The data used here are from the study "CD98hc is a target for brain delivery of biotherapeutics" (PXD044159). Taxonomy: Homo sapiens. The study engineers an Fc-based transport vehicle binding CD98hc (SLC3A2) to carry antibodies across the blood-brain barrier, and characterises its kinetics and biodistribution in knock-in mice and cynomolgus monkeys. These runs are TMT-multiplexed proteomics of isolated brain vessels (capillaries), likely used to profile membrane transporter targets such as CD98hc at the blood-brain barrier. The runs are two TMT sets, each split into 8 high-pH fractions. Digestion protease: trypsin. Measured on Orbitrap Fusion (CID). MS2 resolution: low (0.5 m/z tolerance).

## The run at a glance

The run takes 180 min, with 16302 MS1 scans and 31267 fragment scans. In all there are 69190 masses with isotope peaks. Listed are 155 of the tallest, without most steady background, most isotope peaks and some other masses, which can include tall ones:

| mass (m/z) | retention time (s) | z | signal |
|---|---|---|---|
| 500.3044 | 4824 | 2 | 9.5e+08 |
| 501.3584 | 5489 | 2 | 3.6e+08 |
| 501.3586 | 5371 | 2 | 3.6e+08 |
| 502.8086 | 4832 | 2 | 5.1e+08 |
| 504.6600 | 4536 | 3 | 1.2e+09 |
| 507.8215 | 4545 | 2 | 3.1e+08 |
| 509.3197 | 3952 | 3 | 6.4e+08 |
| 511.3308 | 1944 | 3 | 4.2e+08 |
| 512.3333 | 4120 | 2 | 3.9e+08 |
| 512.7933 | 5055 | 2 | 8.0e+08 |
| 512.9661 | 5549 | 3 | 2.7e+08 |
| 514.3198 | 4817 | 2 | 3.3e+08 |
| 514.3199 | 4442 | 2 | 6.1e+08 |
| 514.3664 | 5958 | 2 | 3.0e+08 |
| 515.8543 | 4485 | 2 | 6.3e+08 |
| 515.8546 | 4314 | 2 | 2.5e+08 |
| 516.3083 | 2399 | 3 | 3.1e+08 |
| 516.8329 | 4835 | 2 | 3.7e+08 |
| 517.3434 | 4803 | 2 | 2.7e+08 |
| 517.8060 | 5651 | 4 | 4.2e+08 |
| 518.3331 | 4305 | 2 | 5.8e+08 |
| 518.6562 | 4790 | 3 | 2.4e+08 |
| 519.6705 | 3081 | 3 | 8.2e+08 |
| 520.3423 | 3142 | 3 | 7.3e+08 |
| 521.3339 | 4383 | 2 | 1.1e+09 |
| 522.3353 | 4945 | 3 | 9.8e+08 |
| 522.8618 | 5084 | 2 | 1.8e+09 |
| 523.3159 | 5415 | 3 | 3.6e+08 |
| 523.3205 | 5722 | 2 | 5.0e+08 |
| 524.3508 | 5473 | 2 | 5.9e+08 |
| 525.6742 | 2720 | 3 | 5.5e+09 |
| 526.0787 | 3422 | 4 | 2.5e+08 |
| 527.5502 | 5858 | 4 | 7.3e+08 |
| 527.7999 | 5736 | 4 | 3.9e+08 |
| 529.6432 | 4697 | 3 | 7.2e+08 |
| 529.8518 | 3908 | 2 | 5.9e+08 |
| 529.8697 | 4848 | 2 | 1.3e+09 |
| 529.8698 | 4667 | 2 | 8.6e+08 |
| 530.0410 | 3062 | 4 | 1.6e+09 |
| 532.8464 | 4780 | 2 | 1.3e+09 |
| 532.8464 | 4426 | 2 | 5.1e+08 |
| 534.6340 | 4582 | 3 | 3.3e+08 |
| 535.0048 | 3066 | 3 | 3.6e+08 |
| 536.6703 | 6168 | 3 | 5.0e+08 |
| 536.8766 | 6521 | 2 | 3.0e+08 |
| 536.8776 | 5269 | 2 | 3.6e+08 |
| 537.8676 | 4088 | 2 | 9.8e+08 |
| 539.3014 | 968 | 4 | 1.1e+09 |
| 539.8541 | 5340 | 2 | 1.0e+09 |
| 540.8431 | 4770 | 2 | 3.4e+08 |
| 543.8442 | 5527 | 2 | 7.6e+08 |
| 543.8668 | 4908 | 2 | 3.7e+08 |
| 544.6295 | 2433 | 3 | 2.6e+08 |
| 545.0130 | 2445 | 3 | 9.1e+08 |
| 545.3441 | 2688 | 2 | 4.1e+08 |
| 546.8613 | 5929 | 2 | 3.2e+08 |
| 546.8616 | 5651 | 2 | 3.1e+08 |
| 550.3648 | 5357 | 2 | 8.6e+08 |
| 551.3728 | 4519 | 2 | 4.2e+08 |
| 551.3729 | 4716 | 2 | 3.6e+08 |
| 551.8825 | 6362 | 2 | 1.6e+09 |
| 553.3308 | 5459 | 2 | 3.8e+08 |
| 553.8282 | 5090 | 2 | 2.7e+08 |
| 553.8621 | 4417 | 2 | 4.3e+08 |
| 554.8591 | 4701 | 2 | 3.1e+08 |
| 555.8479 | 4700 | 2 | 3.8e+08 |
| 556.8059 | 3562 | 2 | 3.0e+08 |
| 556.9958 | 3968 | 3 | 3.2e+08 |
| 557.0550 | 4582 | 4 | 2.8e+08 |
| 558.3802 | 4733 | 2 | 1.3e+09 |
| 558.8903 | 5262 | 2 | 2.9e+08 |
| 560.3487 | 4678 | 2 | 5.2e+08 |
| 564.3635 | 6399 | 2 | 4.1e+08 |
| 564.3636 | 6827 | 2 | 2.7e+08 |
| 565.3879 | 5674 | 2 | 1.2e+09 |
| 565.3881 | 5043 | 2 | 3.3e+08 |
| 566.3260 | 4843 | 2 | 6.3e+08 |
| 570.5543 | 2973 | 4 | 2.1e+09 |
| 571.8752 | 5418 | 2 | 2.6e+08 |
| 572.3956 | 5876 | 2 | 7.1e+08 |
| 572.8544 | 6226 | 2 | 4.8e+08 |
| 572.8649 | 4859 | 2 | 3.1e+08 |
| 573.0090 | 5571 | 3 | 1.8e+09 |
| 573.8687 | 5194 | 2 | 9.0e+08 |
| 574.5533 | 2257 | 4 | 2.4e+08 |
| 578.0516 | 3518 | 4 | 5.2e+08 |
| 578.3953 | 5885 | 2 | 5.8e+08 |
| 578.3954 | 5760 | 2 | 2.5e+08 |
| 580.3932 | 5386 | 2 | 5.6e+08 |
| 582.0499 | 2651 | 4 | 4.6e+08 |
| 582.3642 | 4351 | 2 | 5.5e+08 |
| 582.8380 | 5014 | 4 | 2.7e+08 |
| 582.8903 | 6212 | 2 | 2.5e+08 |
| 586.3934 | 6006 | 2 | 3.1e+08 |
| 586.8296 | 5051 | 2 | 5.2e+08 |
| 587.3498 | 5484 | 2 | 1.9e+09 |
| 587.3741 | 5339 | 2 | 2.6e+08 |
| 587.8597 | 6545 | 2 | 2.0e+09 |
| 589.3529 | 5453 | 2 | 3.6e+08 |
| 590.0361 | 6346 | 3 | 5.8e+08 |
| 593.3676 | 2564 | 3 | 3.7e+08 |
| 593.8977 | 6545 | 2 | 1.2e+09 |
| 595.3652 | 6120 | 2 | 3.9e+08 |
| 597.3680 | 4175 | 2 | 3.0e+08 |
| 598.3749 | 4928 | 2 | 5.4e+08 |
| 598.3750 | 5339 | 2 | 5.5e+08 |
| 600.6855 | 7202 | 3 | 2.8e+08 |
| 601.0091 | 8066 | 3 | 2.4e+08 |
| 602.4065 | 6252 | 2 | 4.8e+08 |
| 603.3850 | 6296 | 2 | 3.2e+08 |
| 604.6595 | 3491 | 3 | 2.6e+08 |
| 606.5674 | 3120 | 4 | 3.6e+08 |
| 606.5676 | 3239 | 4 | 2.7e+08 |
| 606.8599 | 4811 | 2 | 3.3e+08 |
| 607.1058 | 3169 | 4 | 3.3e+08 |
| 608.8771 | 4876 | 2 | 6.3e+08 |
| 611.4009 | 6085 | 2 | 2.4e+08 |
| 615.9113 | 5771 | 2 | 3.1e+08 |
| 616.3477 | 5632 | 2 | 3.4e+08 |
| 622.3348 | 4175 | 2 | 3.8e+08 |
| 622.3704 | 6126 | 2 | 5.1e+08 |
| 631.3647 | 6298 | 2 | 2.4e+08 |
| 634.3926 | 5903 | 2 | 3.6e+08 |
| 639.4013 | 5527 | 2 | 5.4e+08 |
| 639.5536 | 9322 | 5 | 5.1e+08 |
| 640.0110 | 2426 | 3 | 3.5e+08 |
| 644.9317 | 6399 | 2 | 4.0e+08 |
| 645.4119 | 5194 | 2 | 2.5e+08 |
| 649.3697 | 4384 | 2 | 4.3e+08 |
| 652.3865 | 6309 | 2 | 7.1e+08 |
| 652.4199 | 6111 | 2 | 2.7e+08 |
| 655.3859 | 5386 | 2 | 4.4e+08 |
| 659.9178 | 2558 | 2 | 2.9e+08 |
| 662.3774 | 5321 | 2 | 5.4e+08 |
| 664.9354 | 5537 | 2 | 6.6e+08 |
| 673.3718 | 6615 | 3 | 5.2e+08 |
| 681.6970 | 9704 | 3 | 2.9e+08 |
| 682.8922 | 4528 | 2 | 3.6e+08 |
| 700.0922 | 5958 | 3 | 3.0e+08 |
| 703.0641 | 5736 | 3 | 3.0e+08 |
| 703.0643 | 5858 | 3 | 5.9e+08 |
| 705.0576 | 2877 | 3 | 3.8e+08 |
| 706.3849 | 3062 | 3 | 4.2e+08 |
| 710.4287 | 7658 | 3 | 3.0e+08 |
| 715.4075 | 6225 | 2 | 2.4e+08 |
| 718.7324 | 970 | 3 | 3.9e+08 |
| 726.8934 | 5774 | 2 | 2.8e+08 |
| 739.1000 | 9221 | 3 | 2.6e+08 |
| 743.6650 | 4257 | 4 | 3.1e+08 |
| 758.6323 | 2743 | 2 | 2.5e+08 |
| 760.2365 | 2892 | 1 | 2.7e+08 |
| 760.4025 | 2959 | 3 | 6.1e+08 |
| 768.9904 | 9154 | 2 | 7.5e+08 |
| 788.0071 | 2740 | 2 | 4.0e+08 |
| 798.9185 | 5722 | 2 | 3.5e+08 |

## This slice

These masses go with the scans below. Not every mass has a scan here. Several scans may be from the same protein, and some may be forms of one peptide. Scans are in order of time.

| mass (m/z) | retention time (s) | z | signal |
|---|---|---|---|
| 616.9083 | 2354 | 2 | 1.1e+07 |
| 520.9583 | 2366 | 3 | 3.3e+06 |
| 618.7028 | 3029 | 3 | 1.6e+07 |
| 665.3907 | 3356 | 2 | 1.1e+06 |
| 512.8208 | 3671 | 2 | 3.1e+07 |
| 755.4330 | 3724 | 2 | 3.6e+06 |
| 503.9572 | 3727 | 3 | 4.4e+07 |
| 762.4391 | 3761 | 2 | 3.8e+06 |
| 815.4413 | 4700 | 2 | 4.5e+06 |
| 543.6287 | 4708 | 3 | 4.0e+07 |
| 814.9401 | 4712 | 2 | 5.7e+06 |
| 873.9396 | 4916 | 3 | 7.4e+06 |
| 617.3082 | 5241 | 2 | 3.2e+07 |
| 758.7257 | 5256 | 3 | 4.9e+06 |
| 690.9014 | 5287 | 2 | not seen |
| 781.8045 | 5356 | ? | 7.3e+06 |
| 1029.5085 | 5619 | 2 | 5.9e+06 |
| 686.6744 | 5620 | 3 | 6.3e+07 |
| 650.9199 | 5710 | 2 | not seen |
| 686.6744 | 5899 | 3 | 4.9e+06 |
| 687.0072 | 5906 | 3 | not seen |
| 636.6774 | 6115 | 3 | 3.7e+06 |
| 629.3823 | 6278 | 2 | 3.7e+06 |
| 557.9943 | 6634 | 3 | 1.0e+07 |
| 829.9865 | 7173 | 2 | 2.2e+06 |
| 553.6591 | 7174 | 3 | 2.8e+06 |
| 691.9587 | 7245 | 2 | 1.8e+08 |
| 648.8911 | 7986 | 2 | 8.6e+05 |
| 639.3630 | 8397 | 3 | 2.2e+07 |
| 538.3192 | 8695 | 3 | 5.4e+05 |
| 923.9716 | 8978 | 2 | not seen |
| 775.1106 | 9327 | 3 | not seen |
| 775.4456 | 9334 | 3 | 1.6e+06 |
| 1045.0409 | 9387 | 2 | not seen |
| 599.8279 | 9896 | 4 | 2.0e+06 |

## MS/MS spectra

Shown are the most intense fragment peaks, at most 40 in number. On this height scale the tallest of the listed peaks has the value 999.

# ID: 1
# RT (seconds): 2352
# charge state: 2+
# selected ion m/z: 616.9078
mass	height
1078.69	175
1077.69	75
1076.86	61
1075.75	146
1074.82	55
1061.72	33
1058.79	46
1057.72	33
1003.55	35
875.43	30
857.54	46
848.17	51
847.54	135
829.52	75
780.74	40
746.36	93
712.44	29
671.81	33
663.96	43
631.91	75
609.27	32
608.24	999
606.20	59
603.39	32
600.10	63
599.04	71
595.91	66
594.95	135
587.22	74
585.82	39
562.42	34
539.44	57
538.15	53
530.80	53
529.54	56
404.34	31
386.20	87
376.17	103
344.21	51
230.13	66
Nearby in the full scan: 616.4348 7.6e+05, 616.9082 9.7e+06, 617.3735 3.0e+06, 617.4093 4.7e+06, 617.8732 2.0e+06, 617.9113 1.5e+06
Marked peaks: y1 at 376.17 | b1 at 386.20 | y3 at 562.42 | p-18(2+) at 608.24 | y5 at 746.36 | y6 at 847.54 | b6 at 857.54
Best candidate: (+229.16)-RTLASVK(+229.16)
Estimated probability: 0.95
Next best: nothing close
Source protein: Coatomer subunit alpha (COPA, P53621)

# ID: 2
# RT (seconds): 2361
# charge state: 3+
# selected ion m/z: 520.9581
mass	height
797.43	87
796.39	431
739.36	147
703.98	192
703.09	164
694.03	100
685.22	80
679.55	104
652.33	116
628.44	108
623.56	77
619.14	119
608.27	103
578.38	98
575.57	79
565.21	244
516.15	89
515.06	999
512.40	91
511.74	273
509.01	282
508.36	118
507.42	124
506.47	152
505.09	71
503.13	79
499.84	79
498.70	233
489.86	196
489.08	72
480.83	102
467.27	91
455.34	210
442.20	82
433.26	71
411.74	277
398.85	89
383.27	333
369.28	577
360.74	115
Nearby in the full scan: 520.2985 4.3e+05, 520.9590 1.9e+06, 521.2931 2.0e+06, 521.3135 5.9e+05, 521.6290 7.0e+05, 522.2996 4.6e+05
Marked peaks: b4(2+) at 383.27 | y8(2+) at 398.85 | b5(2+) or y11(3+) at 411.74 | b6(2+) at 455.34 | y9(2+) at 467.27 | b7-18(2+) at 489.86 | b7(2+) at 498.70 | p-18(3+) at 515.06 | y5 at 565.21 | b3 at 628.44 | y6 at 652.33 | b11(2+) at 694.03 | y7 at 739.36 | y8 at 796.39 | y8 13C at 797.43
Best candidate: (+229.16)-VIWHGSSPHGVR
Estimated probability: 0.99
Next best: nothing close
Source protein: Collagen alpha-1(XV) chain (COL15A1, P39059)

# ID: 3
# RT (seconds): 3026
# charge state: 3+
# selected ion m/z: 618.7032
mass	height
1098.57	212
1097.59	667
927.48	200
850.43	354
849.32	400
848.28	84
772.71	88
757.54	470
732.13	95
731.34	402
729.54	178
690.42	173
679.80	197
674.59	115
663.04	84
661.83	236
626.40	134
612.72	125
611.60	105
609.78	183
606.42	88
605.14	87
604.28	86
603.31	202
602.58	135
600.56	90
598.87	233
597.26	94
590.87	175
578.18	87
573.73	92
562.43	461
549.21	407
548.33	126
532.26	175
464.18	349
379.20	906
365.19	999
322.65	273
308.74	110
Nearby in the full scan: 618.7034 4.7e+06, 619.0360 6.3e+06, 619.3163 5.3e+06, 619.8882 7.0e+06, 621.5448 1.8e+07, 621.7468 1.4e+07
Marked peaks: none made
Best candidate: no confident match

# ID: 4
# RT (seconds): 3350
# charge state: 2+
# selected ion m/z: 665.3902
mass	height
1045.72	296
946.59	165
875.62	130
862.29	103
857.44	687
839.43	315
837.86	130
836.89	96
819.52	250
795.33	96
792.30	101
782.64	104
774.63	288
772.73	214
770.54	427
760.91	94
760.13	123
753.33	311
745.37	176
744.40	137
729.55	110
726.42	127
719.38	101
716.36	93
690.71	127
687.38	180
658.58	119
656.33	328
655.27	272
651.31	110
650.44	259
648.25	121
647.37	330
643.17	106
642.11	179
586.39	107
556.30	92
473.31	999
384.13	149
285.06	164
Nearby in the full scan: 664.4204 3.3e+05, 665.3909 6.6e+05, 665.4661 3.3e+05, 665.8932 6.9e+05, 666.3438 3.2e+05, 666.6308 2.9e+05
Marked peaks: b2 at 285.06 | b3 at 384.13 | y2 at 473.31 | b5 at 556.30 | y3 at 586.39 | p-18(2+) at 656.33 | y4 at 687.38 | b7-18 at 726.42 | b7 at 744.40 | y5 at 774.63 | b8-18 at 839.43 | b8 at 857.44 | y6 at 875.62 | y7 at 946.59 | y8 at 1045.72
Best candidate: FHVATSTLPK(+229.16)
Estimated probability: 0.99
Next best: nothing close
Source protein: G-protein coupled receptor 37-like 1 (GPR37L1, O60883)

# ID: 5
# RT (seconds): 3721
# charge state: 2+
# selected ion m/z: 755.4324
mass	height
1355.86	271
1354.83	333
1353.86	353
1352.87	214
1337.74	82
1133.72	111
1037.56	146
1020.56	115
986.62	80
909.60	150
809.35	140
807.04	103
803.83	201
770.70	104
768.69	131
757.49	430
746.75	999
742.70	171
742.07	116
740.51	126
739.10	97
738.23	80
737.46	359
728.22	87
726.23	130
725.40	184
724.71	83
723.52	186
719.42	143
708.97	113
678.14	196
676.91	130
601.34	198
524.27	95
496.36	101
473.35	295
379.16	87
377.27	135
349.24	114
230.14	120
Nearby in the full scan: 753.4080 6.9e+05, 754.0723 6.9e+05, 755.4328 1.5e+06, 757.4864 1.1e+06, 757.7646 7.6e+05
Marked peaks: a1 at 349.24 | b1 at 377.27 | y2 at 473.35 | a2 at 496.36 | b2 at 524.27 | y4 at 601.34 | a5 at 725.40 | y5-17 at 740.51 | p-18(2+) at 746.75 | y5 at 757.49 | b6 at 909.60 | y8 at 986.62 | b8-17 at 1020.56 | b8 at 1037.56 | y9 at 1133.72
Best candidate: (+229.16)-FFGGDRGAPK(+229.16)
Estimated probability: 0.99
Next best: nothing close
Source protein: Myelin basic protein (MBP, P02686)

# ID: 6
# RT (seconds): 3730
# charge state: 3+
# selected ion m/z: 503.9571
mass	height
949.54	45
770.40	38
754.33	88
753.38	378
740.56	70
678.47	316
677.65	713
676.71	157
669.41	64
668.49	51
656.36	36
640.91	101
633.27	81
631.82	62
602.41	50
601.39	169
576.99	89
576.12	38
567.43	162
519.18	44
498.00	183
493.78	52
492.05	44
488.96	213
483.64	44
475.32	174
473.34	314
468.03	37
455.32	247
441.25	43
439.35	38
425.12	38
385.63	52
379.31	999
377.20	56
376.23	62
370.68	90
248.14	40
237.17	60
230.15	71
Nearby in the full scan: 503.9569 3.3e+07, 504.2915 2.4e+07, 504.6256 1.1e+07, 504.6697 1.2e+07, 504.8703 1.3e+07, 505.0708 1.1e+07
Marked peaks: y2(2+) at 237.17 | y1 at 376.23 | y5(2+) at 379.31 | b6(2+) or y2-18 at 455.32 | y2 at 473.34 | y8(2+) at 493.78 | p-18(3+) at 498.00 | b8(2+) at 519.18 | y9(2+) at 567.43 | y4 at 601.39 | y4 13C at 602.41 | b5 at 753.38 | b5 13C at 754.33
Best candidate: (+229.16)-FFGGDRGAPK(+229.16)
Estimated probability: 0.99
Next best: nothing close
Source protein: Myelin basic protein (MBP, P02686)

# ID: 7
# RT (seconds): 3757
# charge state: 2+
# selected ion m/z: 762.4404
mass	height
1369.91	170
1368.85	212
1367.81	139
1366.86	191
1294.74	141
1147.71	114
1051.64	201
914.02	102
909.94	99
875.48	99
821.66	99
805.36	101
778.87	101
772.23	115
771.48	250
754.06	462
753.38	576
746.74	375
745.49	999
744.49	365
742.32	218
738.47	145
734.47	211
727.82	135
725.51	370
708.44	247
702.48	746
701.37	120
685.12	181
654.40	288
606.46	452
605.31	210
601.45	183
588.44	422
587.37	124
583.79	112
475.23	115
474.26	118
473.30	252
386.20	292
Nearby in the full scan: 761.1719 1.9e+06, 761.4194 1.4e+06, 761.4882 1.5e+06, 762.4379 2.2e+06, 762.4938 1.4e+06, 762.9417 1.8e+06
Marked peaks: y5(2+) at 386.20 | y2 at 473.30 | y4 at 601.45 | y5 at 771.48 | b8 at 1051.64 | y9 at 1147.71
Best candidate: (+229.16)-FFGGDR(+14.02)GAPK(+229.16)
Estimated probability: 0.40
Next best: nothing close
Source protein: Myelin basic protein (MBP, P02686), if the peptide is right

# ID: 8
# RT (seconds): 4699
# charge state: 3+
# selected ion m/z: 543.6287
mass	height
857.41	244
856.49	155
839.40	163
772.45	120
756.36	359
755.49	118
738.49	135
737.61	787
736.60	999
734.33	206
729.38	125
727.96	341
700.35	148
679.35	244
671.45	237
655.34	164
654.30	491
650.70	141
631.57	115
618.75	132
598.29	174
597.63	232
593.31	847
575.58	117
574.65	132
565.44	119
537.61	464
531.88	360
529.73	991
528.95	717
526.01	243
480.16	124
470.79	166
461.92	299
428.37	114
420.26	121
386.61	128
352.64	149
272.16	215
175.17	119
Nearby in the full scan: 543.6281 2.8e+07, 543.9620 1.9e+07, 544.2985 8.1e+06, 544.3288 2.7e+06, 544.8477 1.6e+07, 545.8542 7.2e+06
Marked peaks: y1 at 175.17 | y2 at 272.16 | y6(2+) at 386.61 | b5-18(2+) at 420.26 | y3 or y7-18(2+) at 428.37 | b6-18(2+) at 470.79 | b2 at 480.16 | p-18(3+) at 537.61 | b3 at 593.31 | y10(2+) at 618.75 | y5 at 671.45 | b9(2+) at 679.35 | b10(2+) at 727.96 | b4 at 756.36 | y6 at 772.45 | b5-18 at 839.40 | b5 at 857.41
Best candidate: (+229.16)-YSLYTTGWRPR
Estimated probability: 0.99
Next best: nothing close
Source protein: EMILIN-3 (EMILIN3, Q9NT22)

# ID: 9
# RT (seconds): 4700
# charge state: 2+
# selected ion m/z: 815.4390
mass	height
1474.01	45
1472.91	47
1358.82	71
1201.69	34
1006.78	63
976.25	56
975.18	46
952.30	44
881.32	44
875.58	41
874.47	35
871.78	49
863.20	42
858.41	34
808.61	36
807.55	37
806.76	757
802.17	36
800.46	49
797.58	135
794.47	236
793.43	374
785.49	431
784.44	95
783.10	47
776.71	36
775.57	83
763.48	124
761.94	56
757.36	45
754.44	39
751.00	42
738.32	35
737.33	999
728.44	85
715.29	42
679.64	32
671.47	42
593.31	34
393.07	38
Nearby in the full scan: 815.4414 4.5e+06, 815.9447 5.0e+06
Marked peaks: b1 at 393.07 | b3 at 593.31 | y5 at 671.47 | a4 at 728.44 | y6-18 at 754.44 | p-17(2+) at 806.76 | b8 at 1201.69
Best candidate: (+229.16)-YSLYTTGWRPR via the M+1 peak
Estimated probability: 0.65
Next best: nothing close
Source protein: EMILIN-3 (EMILIN3, Q9NT22), if the peptide is right

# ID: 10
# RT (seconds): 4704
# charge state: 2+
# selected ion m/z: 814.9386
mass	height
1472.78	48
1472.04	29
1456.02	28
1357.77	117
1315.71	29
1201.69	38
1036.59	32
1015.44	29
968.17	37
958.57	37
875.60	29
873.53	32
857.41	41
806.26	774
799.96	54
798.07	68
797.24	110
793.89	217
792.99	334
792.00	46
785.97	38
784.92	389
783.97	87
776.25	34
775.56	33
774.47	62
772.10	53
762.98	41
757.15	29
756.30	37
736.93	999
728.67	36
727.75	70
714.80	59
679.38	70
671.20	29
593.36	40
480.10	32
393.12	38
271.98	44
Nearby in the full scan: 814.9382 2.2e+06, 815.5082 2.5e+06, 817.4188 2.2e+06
The same neutral mass as scan 8, in a different charge state and at about the same time. Shared peaks include scan 8's b2, b3, b4, b5 and y2.
Marked peaks: y2 at 271.98 | b1 at 393.12 | b2 at 480.10 | b3 at 593.36 | b4 at 756.30 | p-18(2+) at 806.26 | b5 at 857.41 | y7 at 873.53 | b6 at 958.57 | b7 at 1015.44 | y8 at 1036.59 | b8 at 1201.69 | b9 at 1357.77
Best candidate: (+229.16)-YSLYTTGWRPR
Estimated probability: 0.99
Next best: nothing close
Source protein: EMILIN-3 (EMILIN3, Q9NT22)

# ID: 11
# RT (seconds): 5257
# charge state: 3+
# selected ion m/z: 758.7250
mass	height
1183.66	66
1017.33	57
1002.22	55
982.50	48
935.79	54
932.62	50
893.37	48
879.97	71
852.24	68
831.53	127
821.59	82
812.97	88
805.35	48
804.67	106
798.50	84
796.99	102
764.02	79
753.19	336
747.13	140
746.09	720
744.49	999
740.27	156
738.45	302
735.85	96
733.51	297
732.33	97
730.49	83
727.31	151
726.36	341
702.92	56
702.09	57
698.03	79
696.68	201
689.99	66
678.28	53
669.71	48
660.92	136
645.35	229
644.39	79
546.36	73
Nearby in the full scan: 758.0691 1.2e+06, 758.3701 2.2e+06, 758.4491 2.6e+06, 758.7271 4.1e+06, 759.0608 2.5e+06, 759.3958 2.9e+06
Marked peaks: y9(2+) at 546.36 | b4 at 678.28 | b11(2+) at 696.68 | y6 at 726.36 | y6 13C at 727.31 | y17-18(2+) at 932.62 | b16(2+) at 1002.22 | b9 at 1183.66
Best candidate: (+229.16)-YLATASTMDHAR(+0.98)HGFLPR
Estimated probability: 0.30
Next best: nothing close
Source protein: Myelin basic protein (MBP, P02686), if the peptide is right

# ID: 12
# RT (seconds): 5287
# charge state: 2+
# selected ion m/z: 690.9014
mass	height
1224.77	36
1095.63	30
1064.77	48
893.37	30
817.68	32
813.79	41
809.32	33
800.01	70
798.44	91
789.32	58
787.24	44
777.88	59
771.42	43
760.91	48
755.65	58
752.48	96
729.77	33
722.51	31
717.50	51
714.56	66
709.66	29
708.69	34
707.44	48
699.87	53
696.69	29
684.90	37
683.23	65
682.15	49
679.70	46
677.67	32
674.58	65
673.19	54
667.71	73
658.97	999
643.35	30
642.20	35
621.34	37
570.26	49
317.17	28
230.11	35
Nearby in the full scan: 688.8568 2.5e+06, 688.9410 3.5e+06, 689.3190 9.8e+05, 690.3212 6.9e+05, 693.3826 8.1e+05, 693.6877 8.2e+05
Marked peaks: none made
Best candidate: unassigned

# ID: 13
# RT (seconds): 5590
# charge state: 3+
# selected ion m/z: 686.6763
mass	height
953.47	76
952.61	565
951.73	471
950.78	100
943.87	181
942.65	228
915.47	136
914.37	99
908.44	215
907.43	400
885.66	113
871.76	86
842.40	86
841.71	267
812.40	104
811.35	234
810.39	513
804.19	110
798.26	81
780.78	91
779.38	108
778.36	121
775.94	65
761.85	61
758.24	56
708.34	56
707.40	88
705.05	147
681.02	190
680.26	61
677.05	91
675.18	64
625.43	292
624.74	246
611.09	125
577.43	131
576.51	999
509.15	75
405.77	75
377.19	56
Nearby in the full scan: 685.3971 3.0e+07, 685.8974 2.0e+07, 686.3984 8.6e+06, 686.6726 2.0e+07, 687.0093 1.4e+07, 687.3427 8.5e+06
Marked peaks: b1 at 377.19 | y8(2+) at 405.77 | y5 at 509.15 | y11(2+) at 576.51 | b9(2+) at 624.74 | p-18(3+) at 681.02 | y14(2+) at 705.05 | b4 at 707.40 | b5 at 778.36 | y15(2+) at 798.26 | b13(2+) at 804.19 | y8 at 810.39 | y8 13C at 811.35 | y16(2+) at 841.71 | b14(2+) at 885.66 | b6 at 907.43 | b6 13C at 908.44 | b15(2+) at 914.37 | b16(2+) at 942.65
Best candidate: (+229.16)-FSWGAEGQRPGFGYGGR
Estimated probability: 0.99
Next best: nothing close
Source protein: Myelin basic protein (MBP, P02686)

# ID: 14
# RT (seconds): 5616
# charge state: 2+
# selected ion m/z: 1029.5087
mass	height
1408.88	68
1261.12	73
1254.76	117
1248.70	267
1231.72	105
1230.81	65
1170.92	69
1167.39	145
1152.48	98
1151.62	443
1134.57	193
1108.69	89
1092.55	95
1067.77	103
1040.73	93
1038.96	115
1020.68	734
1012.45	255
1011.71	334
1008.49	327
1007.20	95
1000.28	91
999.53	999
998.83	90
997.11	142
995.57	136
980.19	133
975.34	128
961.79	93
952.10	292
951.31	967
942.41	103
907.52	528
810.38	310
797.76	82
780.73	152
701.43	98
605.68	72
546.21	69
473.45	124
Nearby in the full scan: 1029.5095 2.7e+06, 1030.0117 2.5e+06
Marked peaks: y8 at 810.38 | b6 at 907.52 | p-18(2+) at 1020.68 | b8 at 1092.55 | y11-17 at 1134.57 | y11 at 1151.62 | y11 13C at 1152.48 | b9-18 at 1230.81 | b9-17 at 1231.72 | b9 at 1248.70 | y14 at 1408.88
Best candidate: (+229.16)-FSWGAEGQRPGFGYGGR
Estimated probability: 0.90
Next best: nothing close
Source protein: Myelin basic protein (MBP, P02686)

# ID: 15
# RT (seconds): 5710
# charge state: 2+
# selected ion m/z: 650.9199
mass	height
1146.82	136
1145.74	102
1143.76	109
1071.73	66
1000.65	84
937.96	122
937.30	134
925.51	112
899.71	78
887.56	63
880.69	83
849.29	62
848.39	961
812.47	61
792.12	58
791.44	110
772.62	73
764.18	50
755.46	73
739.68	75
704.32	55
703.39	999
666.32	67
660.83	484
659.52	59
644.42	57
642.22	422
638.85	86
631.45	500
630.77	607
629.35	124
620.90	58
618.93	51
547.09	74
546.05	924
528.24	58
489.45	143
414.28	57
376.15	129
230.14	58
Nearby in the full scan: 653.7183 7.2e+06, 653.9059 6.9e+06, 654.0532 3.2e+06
Marked peaks: y1 at 376.15 | b2 at 414.28 | y2 at 489.45 | b3 at 528.24 | y3 at 546.05 | y3 13C at 547.09 | p-18(2+) at 642.22 | b5 at 755.46 | b6 at 812.47 | y6 at 887.56 | b7 at 925.51
Best candidate: (+229.16)-IANLNGLK(+229.16)
Estimated probability: 0.80
Next best: nothing close
Source protein: Dynein axonemal light chain 1 (DNAL1, Q4LDG9), if the peptide is right

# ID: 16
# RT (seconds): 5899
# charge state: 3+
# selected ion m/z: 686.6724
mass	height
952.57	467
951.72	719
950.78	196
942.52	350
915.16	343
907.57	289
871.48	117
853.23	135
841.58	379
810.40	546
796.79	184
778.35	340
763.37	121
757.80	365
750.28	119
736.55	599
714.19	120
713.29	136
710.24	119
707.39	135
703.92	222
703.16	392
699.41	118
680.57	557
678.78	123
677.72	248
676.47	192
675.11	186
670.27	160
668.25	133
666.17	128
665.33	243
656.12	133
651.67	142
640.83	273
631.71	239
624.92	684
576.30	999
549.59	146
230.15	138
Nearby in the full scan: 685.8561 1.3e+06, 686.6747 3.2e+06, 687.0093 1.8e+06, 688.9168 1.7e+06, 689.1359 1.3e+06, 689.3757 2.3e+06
Same precursor as scan 13, but 5 min later. Shared peaks include that scan's b4, b5, b6, b9(2+), b16(2+), y8, y11(2+) and y16(2+).
Marked peaks: y11(2+) at 576.30 | b9(2+) at 624.92 | y12(2+) at 640.83 | y6 at 656.12 | y13(2+) at 676.47 | b4 at 707.39 | y7 at 713.29 | b5 at 778.35 | y8 at 810.40 | y16(2+) at 841.58 | b6 at 907.57 | b16(2+) at 942.52
Best candidate: (+229.16)-FSWGAEGQRPGFGYGGR
Estimated probability: 0.99
Next best: nothing close
Source protein: Myelin basic protein (MBP, P02686)

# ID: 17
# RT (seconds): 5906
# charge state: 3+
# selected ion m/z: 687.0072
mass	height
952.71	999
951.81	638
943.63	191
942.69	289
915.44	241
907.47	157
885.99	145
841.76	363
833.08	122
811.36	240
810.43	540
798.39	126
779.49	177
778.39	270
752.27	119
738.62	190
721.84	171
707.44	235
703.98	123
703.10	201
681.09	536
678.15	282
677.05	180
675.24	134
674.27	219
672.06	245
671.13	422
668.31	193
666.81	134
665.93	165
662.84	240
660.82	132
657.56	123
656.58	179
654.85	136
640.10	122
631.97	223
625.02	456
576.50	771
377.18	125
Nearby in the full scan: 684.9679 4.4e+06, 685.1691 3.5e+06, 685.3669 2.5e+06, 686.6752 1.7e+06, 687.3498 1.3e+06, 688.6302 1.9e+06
Against scan 13, this peptide measures about 0.99 Da heavier. Shared peaks include that scan's b1, b4, b5, b6, b14(2+), y8, y15(2+) and y16(2+).
Marked peaks: b1 at 377.18 | b10(2+) at 674.27 | y13(2+) at 677.05 | p-18(3+) at 681.09 | b4 at 707.44 | b5 at 778.39 | b5 13C at 779.49 | y15(2+) at 798.39 | y8 at 810.43 | y8 13C at 811.36 | y16(2+) at 841.76 | b14(2+) at 885.99 | b6 at 907.47
Best candidate: (+229.16)-FSWGAEGQ(+0.98)RPGFGYGGR
Estimated probability: 0.80
Next best: (+229.16)-FSWGAEGQRPGFGYGGR via the M+1 peak (0.10)
Source protein: Myelin basic protein (MBP, P02686)

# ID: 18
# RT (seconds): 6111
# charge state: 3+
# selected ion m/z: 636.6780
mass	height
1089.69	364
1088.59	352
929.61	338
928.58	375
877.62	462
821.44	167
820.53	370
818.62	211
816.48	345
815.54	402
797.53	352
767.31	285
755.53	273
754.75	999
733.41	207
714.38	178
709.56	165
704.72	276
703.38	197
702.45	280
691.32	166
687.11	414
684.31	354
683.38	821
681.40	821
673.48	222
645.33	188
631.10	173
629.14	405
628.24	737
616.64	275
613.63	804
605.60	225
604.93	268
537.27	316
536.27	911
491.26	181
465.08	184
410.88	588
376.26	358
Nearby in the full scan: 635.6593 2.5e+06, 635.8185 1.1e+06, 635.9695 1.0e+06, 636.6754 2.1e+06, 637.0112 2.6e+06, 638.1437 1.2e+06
Marked peaks: y1 at 376.26 | y4(2+) at 410.88 | b7(2+) at 465.08 | y2 at 536.27 | y2 13C at 537.27 | b9(2+) at 613.63 | b4 at 645.33 | y3 at 683.38 | y3 13C at 684.31 | b10(2+) at 687.11 | b5 at 702.45 | b11(2+) at 767.31 | b6 at 815.54 | y4 at 820.53 | y4 13C at 821.44 | b7 at 928.58 | b8 at 1088.59
Best candidate: (+229.16)-SQSLGIIC(+57.02)HFC(+57.02)K(+229.16)
Estimated probability: 0.99
Next best: nothing close
Source protein: Zinc finger MYM-type protein 2 (ZMYM2, Q9UBW7)

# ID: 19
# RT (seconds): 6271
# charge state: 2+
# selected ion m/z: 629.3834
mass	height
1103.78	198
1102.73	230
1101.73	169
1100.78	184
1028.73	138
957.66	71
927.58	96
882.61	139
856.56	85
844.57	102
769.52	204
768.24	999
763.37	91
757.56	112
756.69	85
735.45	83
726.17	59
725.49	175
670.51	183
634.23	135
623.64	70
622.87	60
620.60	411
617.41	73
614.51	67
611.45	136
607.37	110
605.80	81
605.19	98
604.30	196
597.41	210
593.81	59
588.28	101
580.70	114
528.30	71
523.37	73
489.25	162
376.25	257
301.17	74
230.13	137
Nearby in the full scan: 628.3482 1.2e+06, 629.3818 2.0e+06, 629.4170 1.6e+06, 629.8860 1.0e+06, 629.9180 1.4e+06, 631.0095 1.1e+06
Marked peaks: y1 at 376.25 | b3 at 489.25 | y2 at 523.37 | b4 at 588.28 | p-18(2+) at 620.60 | y3 at 670.51 | b5 at 735.45 | y4 at 769.52 | y5 at 856.56 | b6 at 882.61 | y6 at 927.58
Best candidate: (+229.16)-TASVFFK(+229.16)
Estimated probability: 0.99
Next best: nothing close
Source protein: Proton-coupled zinc antiporter SLC30A9, mitochondrial (SLC30A9, Q6PML9)

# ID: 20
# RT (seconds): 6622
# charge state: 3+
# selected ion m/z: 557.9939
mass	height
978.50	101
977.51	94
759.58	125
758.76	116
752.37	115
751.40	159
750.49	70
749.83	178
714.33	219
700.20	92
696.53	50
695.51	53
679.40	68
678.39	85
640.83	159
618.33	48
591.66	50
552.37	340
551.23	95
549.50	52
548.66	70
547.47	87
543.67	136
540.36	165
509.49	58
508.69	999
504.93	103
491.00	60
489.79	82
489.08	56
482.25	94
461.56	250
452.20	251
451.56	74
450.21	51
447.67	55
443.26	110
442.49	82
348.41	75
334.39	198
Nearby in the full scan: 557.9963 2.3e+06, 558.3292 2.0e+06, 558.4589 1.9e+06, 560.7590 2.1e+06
Marked peaks: b4(2+) at 348.41 | y4 at 450.21 | b6(2+) at 461.56 | b2-17 at 482.25 | b7(2+) at 504.93 | y5 at 551.23 | b10(2+) at 640.83 | b4-17 at 678.39 | b4 at 695.51 | b11(2+) at 714.33 | b12(2+) at 749.83 | y7 at 751.40 | y9 at 977.51
Best candidate: (+229.16)-RLPVPESITGFAR
Estimated probability: 0.99
Next best: nothing close
Source protein: CDGSH iron-sulfur domain-containing protein 2 (CISD2, Q8N5K1)

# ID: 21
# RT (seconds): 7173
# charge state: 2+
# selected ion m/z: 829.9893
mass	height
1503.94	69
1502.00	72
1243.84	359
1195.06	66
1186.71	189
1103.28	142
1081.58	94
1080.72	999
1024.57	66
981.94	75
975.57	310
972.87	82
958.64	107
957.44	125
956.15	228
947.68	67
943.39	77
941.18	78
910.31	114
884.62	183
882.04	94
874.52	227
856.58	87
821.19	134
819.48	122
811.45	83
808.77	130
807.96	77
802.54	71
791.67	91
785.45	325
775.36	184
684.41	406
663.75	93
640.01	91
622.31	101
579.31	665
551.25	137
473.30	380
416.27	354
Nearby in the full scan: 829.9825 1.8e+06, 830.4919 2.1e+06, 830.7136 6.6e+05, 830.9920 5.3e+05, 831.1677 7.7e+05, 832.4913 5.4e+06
Marked peaks: b1 at 416.27 | y2 at 473.30 | a2 at 551.25 | b2 at 579.31 | y9(2+) at 622.31 | y4 at 684.41 | b4 at 775.36 | y5 at 785.45 | p-18(2+) at 821.19 | b5-18 at 856.58 | b5 at 874.52 | y6 at 884.62 | a6 at 947.68 | b6 at 975.57 | y8 at 1080.72 | y8 13C at 1081.58 | b8 at 1186.71 | y9 at 1243.84
Best candidate: (+229.16)-WYPVVTPNPK(+229.16)
Estimated probability: 0.99
Next best: nothing close
Source protein: Disabled homolog 2-interacting protein (DAB2IP, Q5VWQ8)

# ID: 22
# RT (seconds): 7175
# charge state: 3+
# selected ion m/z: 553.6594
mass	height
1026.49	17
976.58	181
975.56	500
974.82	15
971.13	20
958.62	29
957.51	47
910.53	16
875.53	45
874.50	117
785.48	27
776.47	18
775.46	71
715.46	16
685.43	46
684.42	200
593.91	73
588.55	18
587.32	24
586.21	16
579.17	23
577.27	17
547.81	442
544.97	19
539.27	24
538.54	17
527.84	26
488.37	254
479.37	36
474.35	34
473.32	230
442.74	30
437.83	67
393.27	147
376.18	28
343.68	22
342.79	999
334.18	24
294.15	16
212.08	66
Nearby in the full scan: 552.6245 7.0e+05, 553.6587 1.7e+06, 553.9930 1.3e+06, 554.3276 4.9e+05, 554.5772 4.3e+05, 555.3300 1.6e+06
The same neutral mass as scan 21, at another charge and at about the same time. The peaks in common include scan 21's b2, b4, b5, b6, y2, y4 and y5.
Marked peaks: y4(2+) at 342.79 | y1 at 376.18 | y5(2+) at 393.27 | b5(2+) at 437.83 | y6(2+) at 442.74 | y2 at 473.32 | y2 13C at 474.35 | b6-18(2+) at 479.37 | b6(2+) at 488.37 | b7-18(2+) at 527.84 | p-18(3+) at 547.81 | b2 at 579.17 | y3 at 587.32 | b8(2+) at 593.91 | y4 at 684.42 | y4 13C at 685.43 | b4 at 775.46 | b4 13C at 776.47 | y5 at 785.48 | b5 at 874.50 | b5 13C at 875.53 | b6-18 at 957.51 | b6-18 13C at 958.62 | b6 at 975.56 | b6 13C at 976.58
Best candidate: (+229.16)-WYPVVTPNPK(+229.16)
Estimated probability: 0.99
Next best: nothing close
Source protein: Disabled homolog 2-interacting protein (DAB2IP, Q5VWQ8)

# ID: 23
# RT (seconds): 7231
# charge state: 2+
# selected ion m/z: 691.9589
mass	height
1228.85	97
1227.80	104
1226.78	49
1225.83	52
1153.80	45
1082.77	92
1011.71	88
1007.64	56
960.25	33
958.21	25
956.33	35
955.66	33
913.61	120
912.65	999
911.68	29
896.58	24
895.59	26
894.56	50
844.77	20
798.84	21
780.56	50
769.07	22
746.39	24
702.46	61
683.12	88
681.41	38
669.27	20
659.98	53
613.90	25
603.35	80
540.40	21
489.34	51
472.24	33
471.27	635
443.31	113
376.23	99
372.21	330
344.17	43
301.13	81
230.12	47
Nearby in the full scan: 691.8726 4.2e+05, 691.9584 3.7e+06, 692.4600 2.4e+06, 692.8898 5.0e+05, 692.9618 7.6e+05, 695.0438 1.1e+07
Marked peaks: b1 at 301.13 | a2 at 344.17 | b2 at 372.21 | y1 at 376.23 | a3 at 443.31 | b3 at 471.27 | y2 at 489.34 | a4 at 540.40 | y3 at 603.35 | b5 at 681.41 | p-18(2+) at 683.12 | y4 at 702.46 | b6 at 780.56 | b7 at 894.56 | y6 at 912.65 | y6 13C at 913.61 | b8 at 1007.64 | y7 at 1011.71 | y8 at 1082.77
Best candidate: (+229.16)-AAVPIVNLK(+229.16)
Estimated probability: 0.99
Next best: nothing close
Source protein: Collagen alpha-1(XVIII) chain (COL18A1, P39060)

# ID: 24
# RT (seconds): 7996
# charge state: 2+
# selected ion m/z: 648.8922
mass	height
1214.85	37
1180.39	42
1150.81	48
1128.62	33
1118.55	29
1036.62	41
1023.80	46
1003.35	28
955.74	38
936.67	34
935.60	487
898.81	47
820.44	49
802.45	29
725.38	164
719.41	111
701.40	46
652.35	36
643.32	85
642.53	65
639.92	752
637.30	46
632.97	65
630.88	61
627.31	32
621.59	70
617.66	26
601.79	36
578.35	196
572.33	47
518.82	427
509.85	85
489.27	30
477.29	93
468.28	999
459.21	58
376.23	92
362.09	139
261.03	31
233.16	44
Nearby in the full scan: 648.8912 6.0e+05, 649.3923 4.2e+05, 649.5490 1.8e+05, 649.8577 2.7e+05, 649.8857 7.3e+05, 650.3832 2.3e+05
Marked peaks: a2 at 233.16 | b2 at 261.03 | b3 at 362.09 | y1 at 376.23 | b4 at 459.21 | y6(2+) at 468.28 | y2 at 477.29 | y7-18(2+) at 509.85 | y7(2+) at 518.82 | b5 at 572.33 | y3 at 578.35 | p-18(2+) at 639.92 | b6-18 at 701.40 | b6 at 719.41 | y4 at 725.38 | b7-18 at 802.45 | y6 at 935.60 | y6 13C at 936.67 | y7 at 1036.62
Best candidate: FLTPLFTTK(+229.16)
Estimated probability: 0.99
Next best: nothing close
Source protein: Ammonium transporter Rh type A (RHAG, Q02094)

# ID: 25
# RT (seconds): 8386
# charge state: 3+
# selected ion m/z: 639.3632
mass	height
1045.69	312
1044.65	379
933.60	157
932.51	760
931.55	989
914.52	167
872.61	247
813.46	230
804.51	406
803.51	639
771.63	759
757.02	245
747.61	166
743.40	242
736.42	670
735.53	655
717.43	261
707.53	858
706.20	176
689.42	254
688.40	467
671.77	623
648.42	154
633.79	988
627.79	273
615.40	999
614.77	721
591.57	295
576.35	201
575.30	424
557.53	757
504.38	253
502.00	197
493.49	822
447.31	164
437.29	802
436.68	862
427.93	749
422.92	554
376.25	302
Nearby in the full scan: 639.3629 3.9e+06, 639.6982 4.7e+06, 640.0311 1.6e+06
Marked peaks: b6(2+) at 436.68 | b7(2+) at 493.49 | b8(2+) at 557.53 | y5 at 575.30 | y5 13C at 576.35 | y10(2+) at 591.57 | b9(2+) at 614.77 | p-18(3+) at 633.79 | b4 at 648.42 | b10(2+) at 671.77 | y6 at 688.40 | y6 13C at 689.42 | b11-18(2+) at 706.20 | b5-18 at 717.43 | y7 at 803.51 | y7 13C at 804.51 | b6 at 872.61 | y8-17 at 914.52 | y8 at 931.55 | y9 at 1044.65 | y9 13C at 1045.69
Best candidate: (+229.16)-AFLSSHLQDLSTIVR
Estimated probability: 0.99
Next best: nothing close
Source protein: Collagen alpha-1(XV) chain (COL15A1, P39059)

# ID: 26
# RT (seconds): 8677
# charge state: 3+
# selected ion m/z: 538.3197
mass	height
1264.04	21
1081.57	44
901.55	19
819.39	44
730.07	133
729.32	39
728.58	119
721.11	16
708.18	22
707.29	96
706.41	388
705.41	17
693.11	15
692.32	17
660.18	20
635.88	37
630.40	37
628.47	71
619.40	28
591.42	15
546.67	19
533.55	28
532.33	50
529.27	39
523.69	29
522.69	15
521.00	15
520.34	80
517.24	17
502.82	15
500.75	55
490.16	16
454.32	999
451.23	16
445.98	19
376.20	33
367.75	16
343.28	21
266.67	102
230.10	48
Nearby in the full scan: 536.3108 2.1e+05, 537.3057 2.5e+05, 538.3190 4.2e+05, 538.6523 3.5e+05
Marked peaks: y2(2+) at 266.67 | b1 at 343.28 | y1 at 376.20 | y5(2+) at 454.32 | b8(2+) at 619.40 | y3-17 at 630.40 | y8(2+) at 635.88 | b4 at 706.41 | b4 13C at 707.29 | b5 at 819.39 | b7 at 1081.57
Best candidate: (+229.16)-LFTDLFDRK(+229.16)
Estimated probability: 0.99
Next best: nothing close
Source protein: Casein kinase I isoform gamma-3 (CSNK1G3, Q9Y6M4)

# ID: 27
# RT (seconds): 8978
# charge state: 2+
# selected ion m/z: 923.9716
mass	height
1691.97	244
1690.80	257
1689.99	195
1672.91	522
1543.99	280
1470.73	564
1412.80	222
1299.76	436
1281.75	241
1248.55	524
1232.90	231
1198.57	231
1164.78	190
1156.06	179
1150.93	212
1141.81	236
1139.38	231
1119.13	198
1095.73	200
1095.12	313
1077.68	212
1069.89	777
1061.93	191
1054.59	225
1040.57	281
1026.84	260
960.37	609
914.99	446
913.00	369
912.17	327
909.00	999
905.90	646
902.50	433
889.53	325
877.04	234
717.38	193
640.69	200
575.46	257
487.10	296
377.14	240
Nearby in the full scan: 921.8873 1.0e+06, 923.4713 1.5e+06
Marked peaks: none made
Best candidate: no reliable match

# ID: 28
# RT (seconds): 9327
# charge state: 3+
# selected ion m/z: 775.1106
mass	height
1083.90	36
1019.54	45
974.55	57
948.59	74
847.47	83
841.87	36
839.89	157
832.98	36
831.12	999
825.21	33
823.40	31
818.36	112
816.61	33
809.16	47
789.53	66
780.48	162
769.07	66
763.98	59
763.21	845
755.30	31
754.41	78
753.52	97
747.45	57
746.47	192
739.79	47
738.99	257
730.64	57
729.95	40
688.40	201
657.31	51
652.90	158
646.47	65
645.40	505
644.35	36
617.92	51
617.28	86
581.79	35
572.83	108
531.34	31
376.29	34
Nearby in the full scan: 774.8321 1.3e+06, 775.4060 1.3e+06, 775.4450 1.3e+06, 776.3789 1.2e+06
Marked peaks: y1 at 376.29 | y3-17 at 531.34 | b10(2+) at 617.28 | y4 at 645.40 | y4 13C at 646.47 | b11(2+) at 652.90 | b12(2+) at 688.40 | b13-18(2+) at 729.95 | b13(2+) at 738.99 | y5 at 746.47 | y5 13C at 747.45 | b14-18(2+) at 780.48 | b14(2+) at 789.53 | b15-18(2+) at 831.12 | b15(2+) at 839.89 | y6 at 847.47 | y7 at 948.59 | b18(2+) at 974.55 | y8 at 1019.54
Best candidate: (+229.16)-AYSVLQATVAAATTTPTAK(+229.16)
Estimated probability: 0.90
Next best: nothing close
Source protein: Protein Smaug homolog 2 (SAMD4B, Q5PRF9)

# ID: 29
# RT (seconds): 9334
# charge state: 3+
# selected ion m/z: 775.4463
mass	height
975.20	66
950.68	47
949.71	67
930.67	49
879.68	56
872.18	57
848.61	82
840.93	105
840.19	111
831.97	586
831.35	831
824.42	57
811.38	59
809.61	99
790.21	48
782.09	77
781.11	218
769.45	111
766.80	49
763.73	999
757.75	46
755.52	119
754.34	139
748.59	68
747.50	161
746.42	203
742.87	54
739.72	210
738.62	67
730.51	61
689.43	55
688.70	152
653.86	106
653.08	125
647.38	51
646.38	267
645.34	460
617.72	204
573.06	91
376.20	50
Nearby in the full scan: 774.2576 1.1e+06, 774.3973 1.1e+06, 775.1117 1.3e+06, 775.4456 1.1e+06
Marked peaks: y1 at 376.20 | b9-18(2+) or y10-17(2+) at 573.06 | b10(2+) at 617.72 | y4 at 645.34 | b11(2+) at 653.08 | b12(2+) at 688.70 | y5 at 746.42 | p-18(3+) at 769.45 | y14(2+) at 781.11 | b15-18(2+) at 831.35 | b15(2+) at 840.19
Best candidate: (+229.16)-AYSVLQATVAAATTTPTAK(+229.16) via the M+1 peak
Estimated probability: 0.50
Next best: nothing close
Source protein: Protein Smaug homolog 2 (SAMD4B, Q5PRF9), if the peptide is right

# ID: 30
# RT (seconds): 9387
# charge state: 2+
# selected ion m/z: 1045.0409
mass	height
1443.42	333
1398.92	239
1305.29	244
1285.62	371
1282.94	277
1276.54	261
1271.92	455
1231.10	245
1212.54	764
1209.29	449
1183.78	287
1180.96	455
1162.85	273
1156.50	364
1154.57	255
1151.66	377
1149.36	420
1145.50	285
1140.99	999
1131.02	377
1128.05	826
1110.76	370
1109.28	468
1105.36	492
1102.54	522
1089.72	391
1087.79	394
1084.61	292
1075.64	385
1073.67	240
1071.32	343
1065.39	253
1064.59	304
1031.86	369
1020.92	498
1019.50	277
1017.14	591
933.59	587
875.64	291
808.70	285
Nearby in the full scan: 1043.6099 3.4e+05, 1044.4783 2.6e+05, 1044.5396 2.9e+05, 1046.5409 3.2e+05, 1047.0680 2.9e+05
Marked peaks: none made
Best candidate: no peptide assigned

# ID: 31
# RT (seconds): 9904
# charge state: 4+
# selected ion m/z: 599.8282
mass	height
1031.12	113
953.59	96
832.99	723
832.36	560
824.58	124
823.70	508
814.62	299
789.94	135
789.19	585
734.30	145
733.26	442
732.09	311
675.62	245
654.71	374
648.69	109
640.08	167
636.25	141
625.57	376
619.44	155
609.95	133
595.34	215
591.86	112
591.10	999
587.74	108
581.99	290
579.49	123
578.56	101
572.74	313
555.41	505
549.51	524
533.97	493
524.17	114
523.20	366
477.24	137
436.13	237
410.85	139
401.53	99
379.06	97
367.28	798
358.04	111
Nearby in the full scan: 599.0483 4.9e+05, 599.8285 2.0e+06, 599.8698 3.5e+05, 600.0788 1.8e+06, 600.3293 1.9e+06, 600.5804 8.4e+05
Marked peaks: y7(2+) at 367.28 | y3 at 379.06 | y8(2+) at 410.85 | y4 at 436.13 | y5 at 523.20 | b7(2+) at 533.97 | p-18(4+) at 595.34 | y6 at 636.25 | b9(2+) at 640.08 | b10(2+) at 675.62 | b11(2+) at 732.09 | y7 at 733.26 | b12(2+) at 789.19 | b13(2+) at 832.36
Best candidate: (+229.16)-DFQPVLHLVALNSPLSGGM(+15.99)R
Estimated probability: 0.99
Next best: nothing close
Source protein: Collagen alpha-1(XVIII) chain (COL18A1, P39060)

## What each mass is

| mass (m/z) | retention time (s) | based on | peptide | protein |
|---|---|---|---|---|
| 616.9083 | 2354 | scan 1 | (+229.16)-RTLASVK(+229.16) | COPA |
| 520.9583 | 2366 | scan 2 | (+229.16)-VIWHGSSPHGVR | COL15A1 |
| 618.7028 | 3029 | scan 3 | unlabelled | - |
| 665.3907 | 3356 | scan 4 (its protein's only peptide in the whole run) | FHVATSTLPK(+229.16) | GPR37L1 (rests on one peptide) |
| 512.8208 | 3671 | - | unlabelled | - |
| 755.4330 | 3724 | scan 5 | (+229.16)-FFGGDRGAPK(+229.16) | MBP |
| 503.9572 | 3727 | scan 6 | (+229.16)-FFGGDRGAPK(+229.16) | MBP |
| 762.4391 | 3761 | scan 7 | (+229.16)-FFGGDR(+14.02)GAPK(+229.16) (only a guess) | MBP, if the peptide is right |
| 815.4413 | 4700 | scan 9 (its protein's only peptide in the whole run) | (+229.16)-YSLYTTGWRPR via the M+1 peak (uncertain) | EMILIN3, if the peptide is right (rests on one peptide) |
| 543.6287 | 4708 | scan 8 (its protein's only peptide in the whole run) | (+229.16)-YSLYTTGWRPR | EMILIN3 (rests on one peptide) |
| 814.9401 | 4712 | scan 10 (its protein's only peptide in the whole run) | (+229.16)-YSLYTTGWRPR | EMILIN3 (rests on one peptide) |
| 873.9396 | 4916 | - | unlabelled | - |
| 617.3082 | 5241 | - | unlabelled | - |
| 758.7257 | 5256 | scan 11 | (+229.16)-YLATASTMDHAR(+0.98)HGFLPR (only a guess) | MBP, if the peptide is right |
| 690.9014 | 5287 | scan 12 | unlabelled | - |
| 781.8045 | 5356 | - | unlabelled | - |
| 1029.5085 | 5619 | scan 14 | (+229.16)-FSWGAEGQRPGFGYGGR | MBP |
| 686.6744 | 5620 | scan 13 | (+229.16)-FSWGAEGQRPGFGYGGR | MBP |
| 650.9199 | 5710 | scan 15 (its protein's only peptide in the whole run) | (+229.16)-IANLNGLK(+229.16) (uncertain) | DNAL1, if the peptide is right (rests on one peptide) |
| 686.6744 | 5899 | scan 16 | (+229.16)-FSWGAEGQRPGFGYGGR | MBP |
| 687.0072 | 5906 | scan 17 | (+229.16)-FSWGAEGQ(+0.98)RPGFGYGGR (modification uncertain) | MBP |
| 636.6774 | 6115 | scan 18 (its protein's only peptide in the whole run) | (+229.16)-SQSLGIIC(+57.02)HFC(+57.02)K(+229.16) | ZMYM2 (rests on one peptide) |
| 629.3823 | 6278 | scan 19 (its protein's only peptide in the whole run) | (+229.16)-TASVFFK(+229.16) | SLC30A9 (rests on one peptide) |
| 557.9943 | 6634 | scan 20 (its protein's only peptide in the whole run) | (+229.16)-RLPVPESITGFAR | CISD2 (rests on one peptide) |
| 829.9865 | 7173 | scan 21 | (+229.16)-WYPVVTPNPK(+229.16) | DAB2IP |
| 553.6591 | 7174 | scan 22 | (+229.16)-WYPVVTPNPK(+229.16) | DAB2IP |
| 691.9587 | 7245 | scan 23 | (+229.16)-AAVPIVNLK(+229.16) | COL18A1 |
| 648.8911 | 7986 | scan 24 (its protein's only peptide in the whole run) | FLTPLFTTK(+229.16) | RHAG (rests on one peptide) |
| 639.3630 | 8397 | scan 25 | (+229.16)-AFLSSHLQDLSTIVR | COL15A1 |
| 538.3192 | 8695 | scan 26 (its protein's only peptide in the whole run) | (+229.16)-LFTDLFDRK(+229.16) | CSNK1G3 (rests on one peptide) |
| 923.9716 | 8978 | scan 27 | unlabelled | - |
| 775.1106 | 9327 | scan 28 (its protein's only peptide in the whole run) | (+229.16)-AYSVLQATVAAATTTPTAK(+229.16) | SAMD4B (rests on one peptide) |
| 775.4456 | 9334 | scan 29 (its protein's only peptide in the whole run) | (+229.16)-AYSVLQATVAAATTTPTAK(+229.16) via the M+1 peak (uncertain) | SAMD4B, if the peptide is right (rests on one peptide) |
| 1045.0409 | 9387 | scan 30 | unlabelled | - |
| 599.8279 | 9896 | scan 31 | (+229.16)-DFQPVLHLVALNSPLSGGM(+15.99)R | COL18A1 |

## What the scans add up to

- Scans 2 and 25: 2 peptides of Collagen alpha-1(XV) chain (COL15A1, P39059). These scans cover residues 1252-1266 and 1322-1333 of its 1388 residues.
- Scans 5, 6, 13, 14, 16 and 17: 2 peptides of Myelin basic protein (MBP, P02686). These scans cover residues 178-187 and 248-264 of its 304 residues. Scans 7 and 11 may belong here too.
- Scans 23 and 31: 2 peptides of Collagen alpha-1(XVIII) chain (COL18A1, P39060). These scans cover residues 1576-1595 and 1638-1646 of its 1754 residues.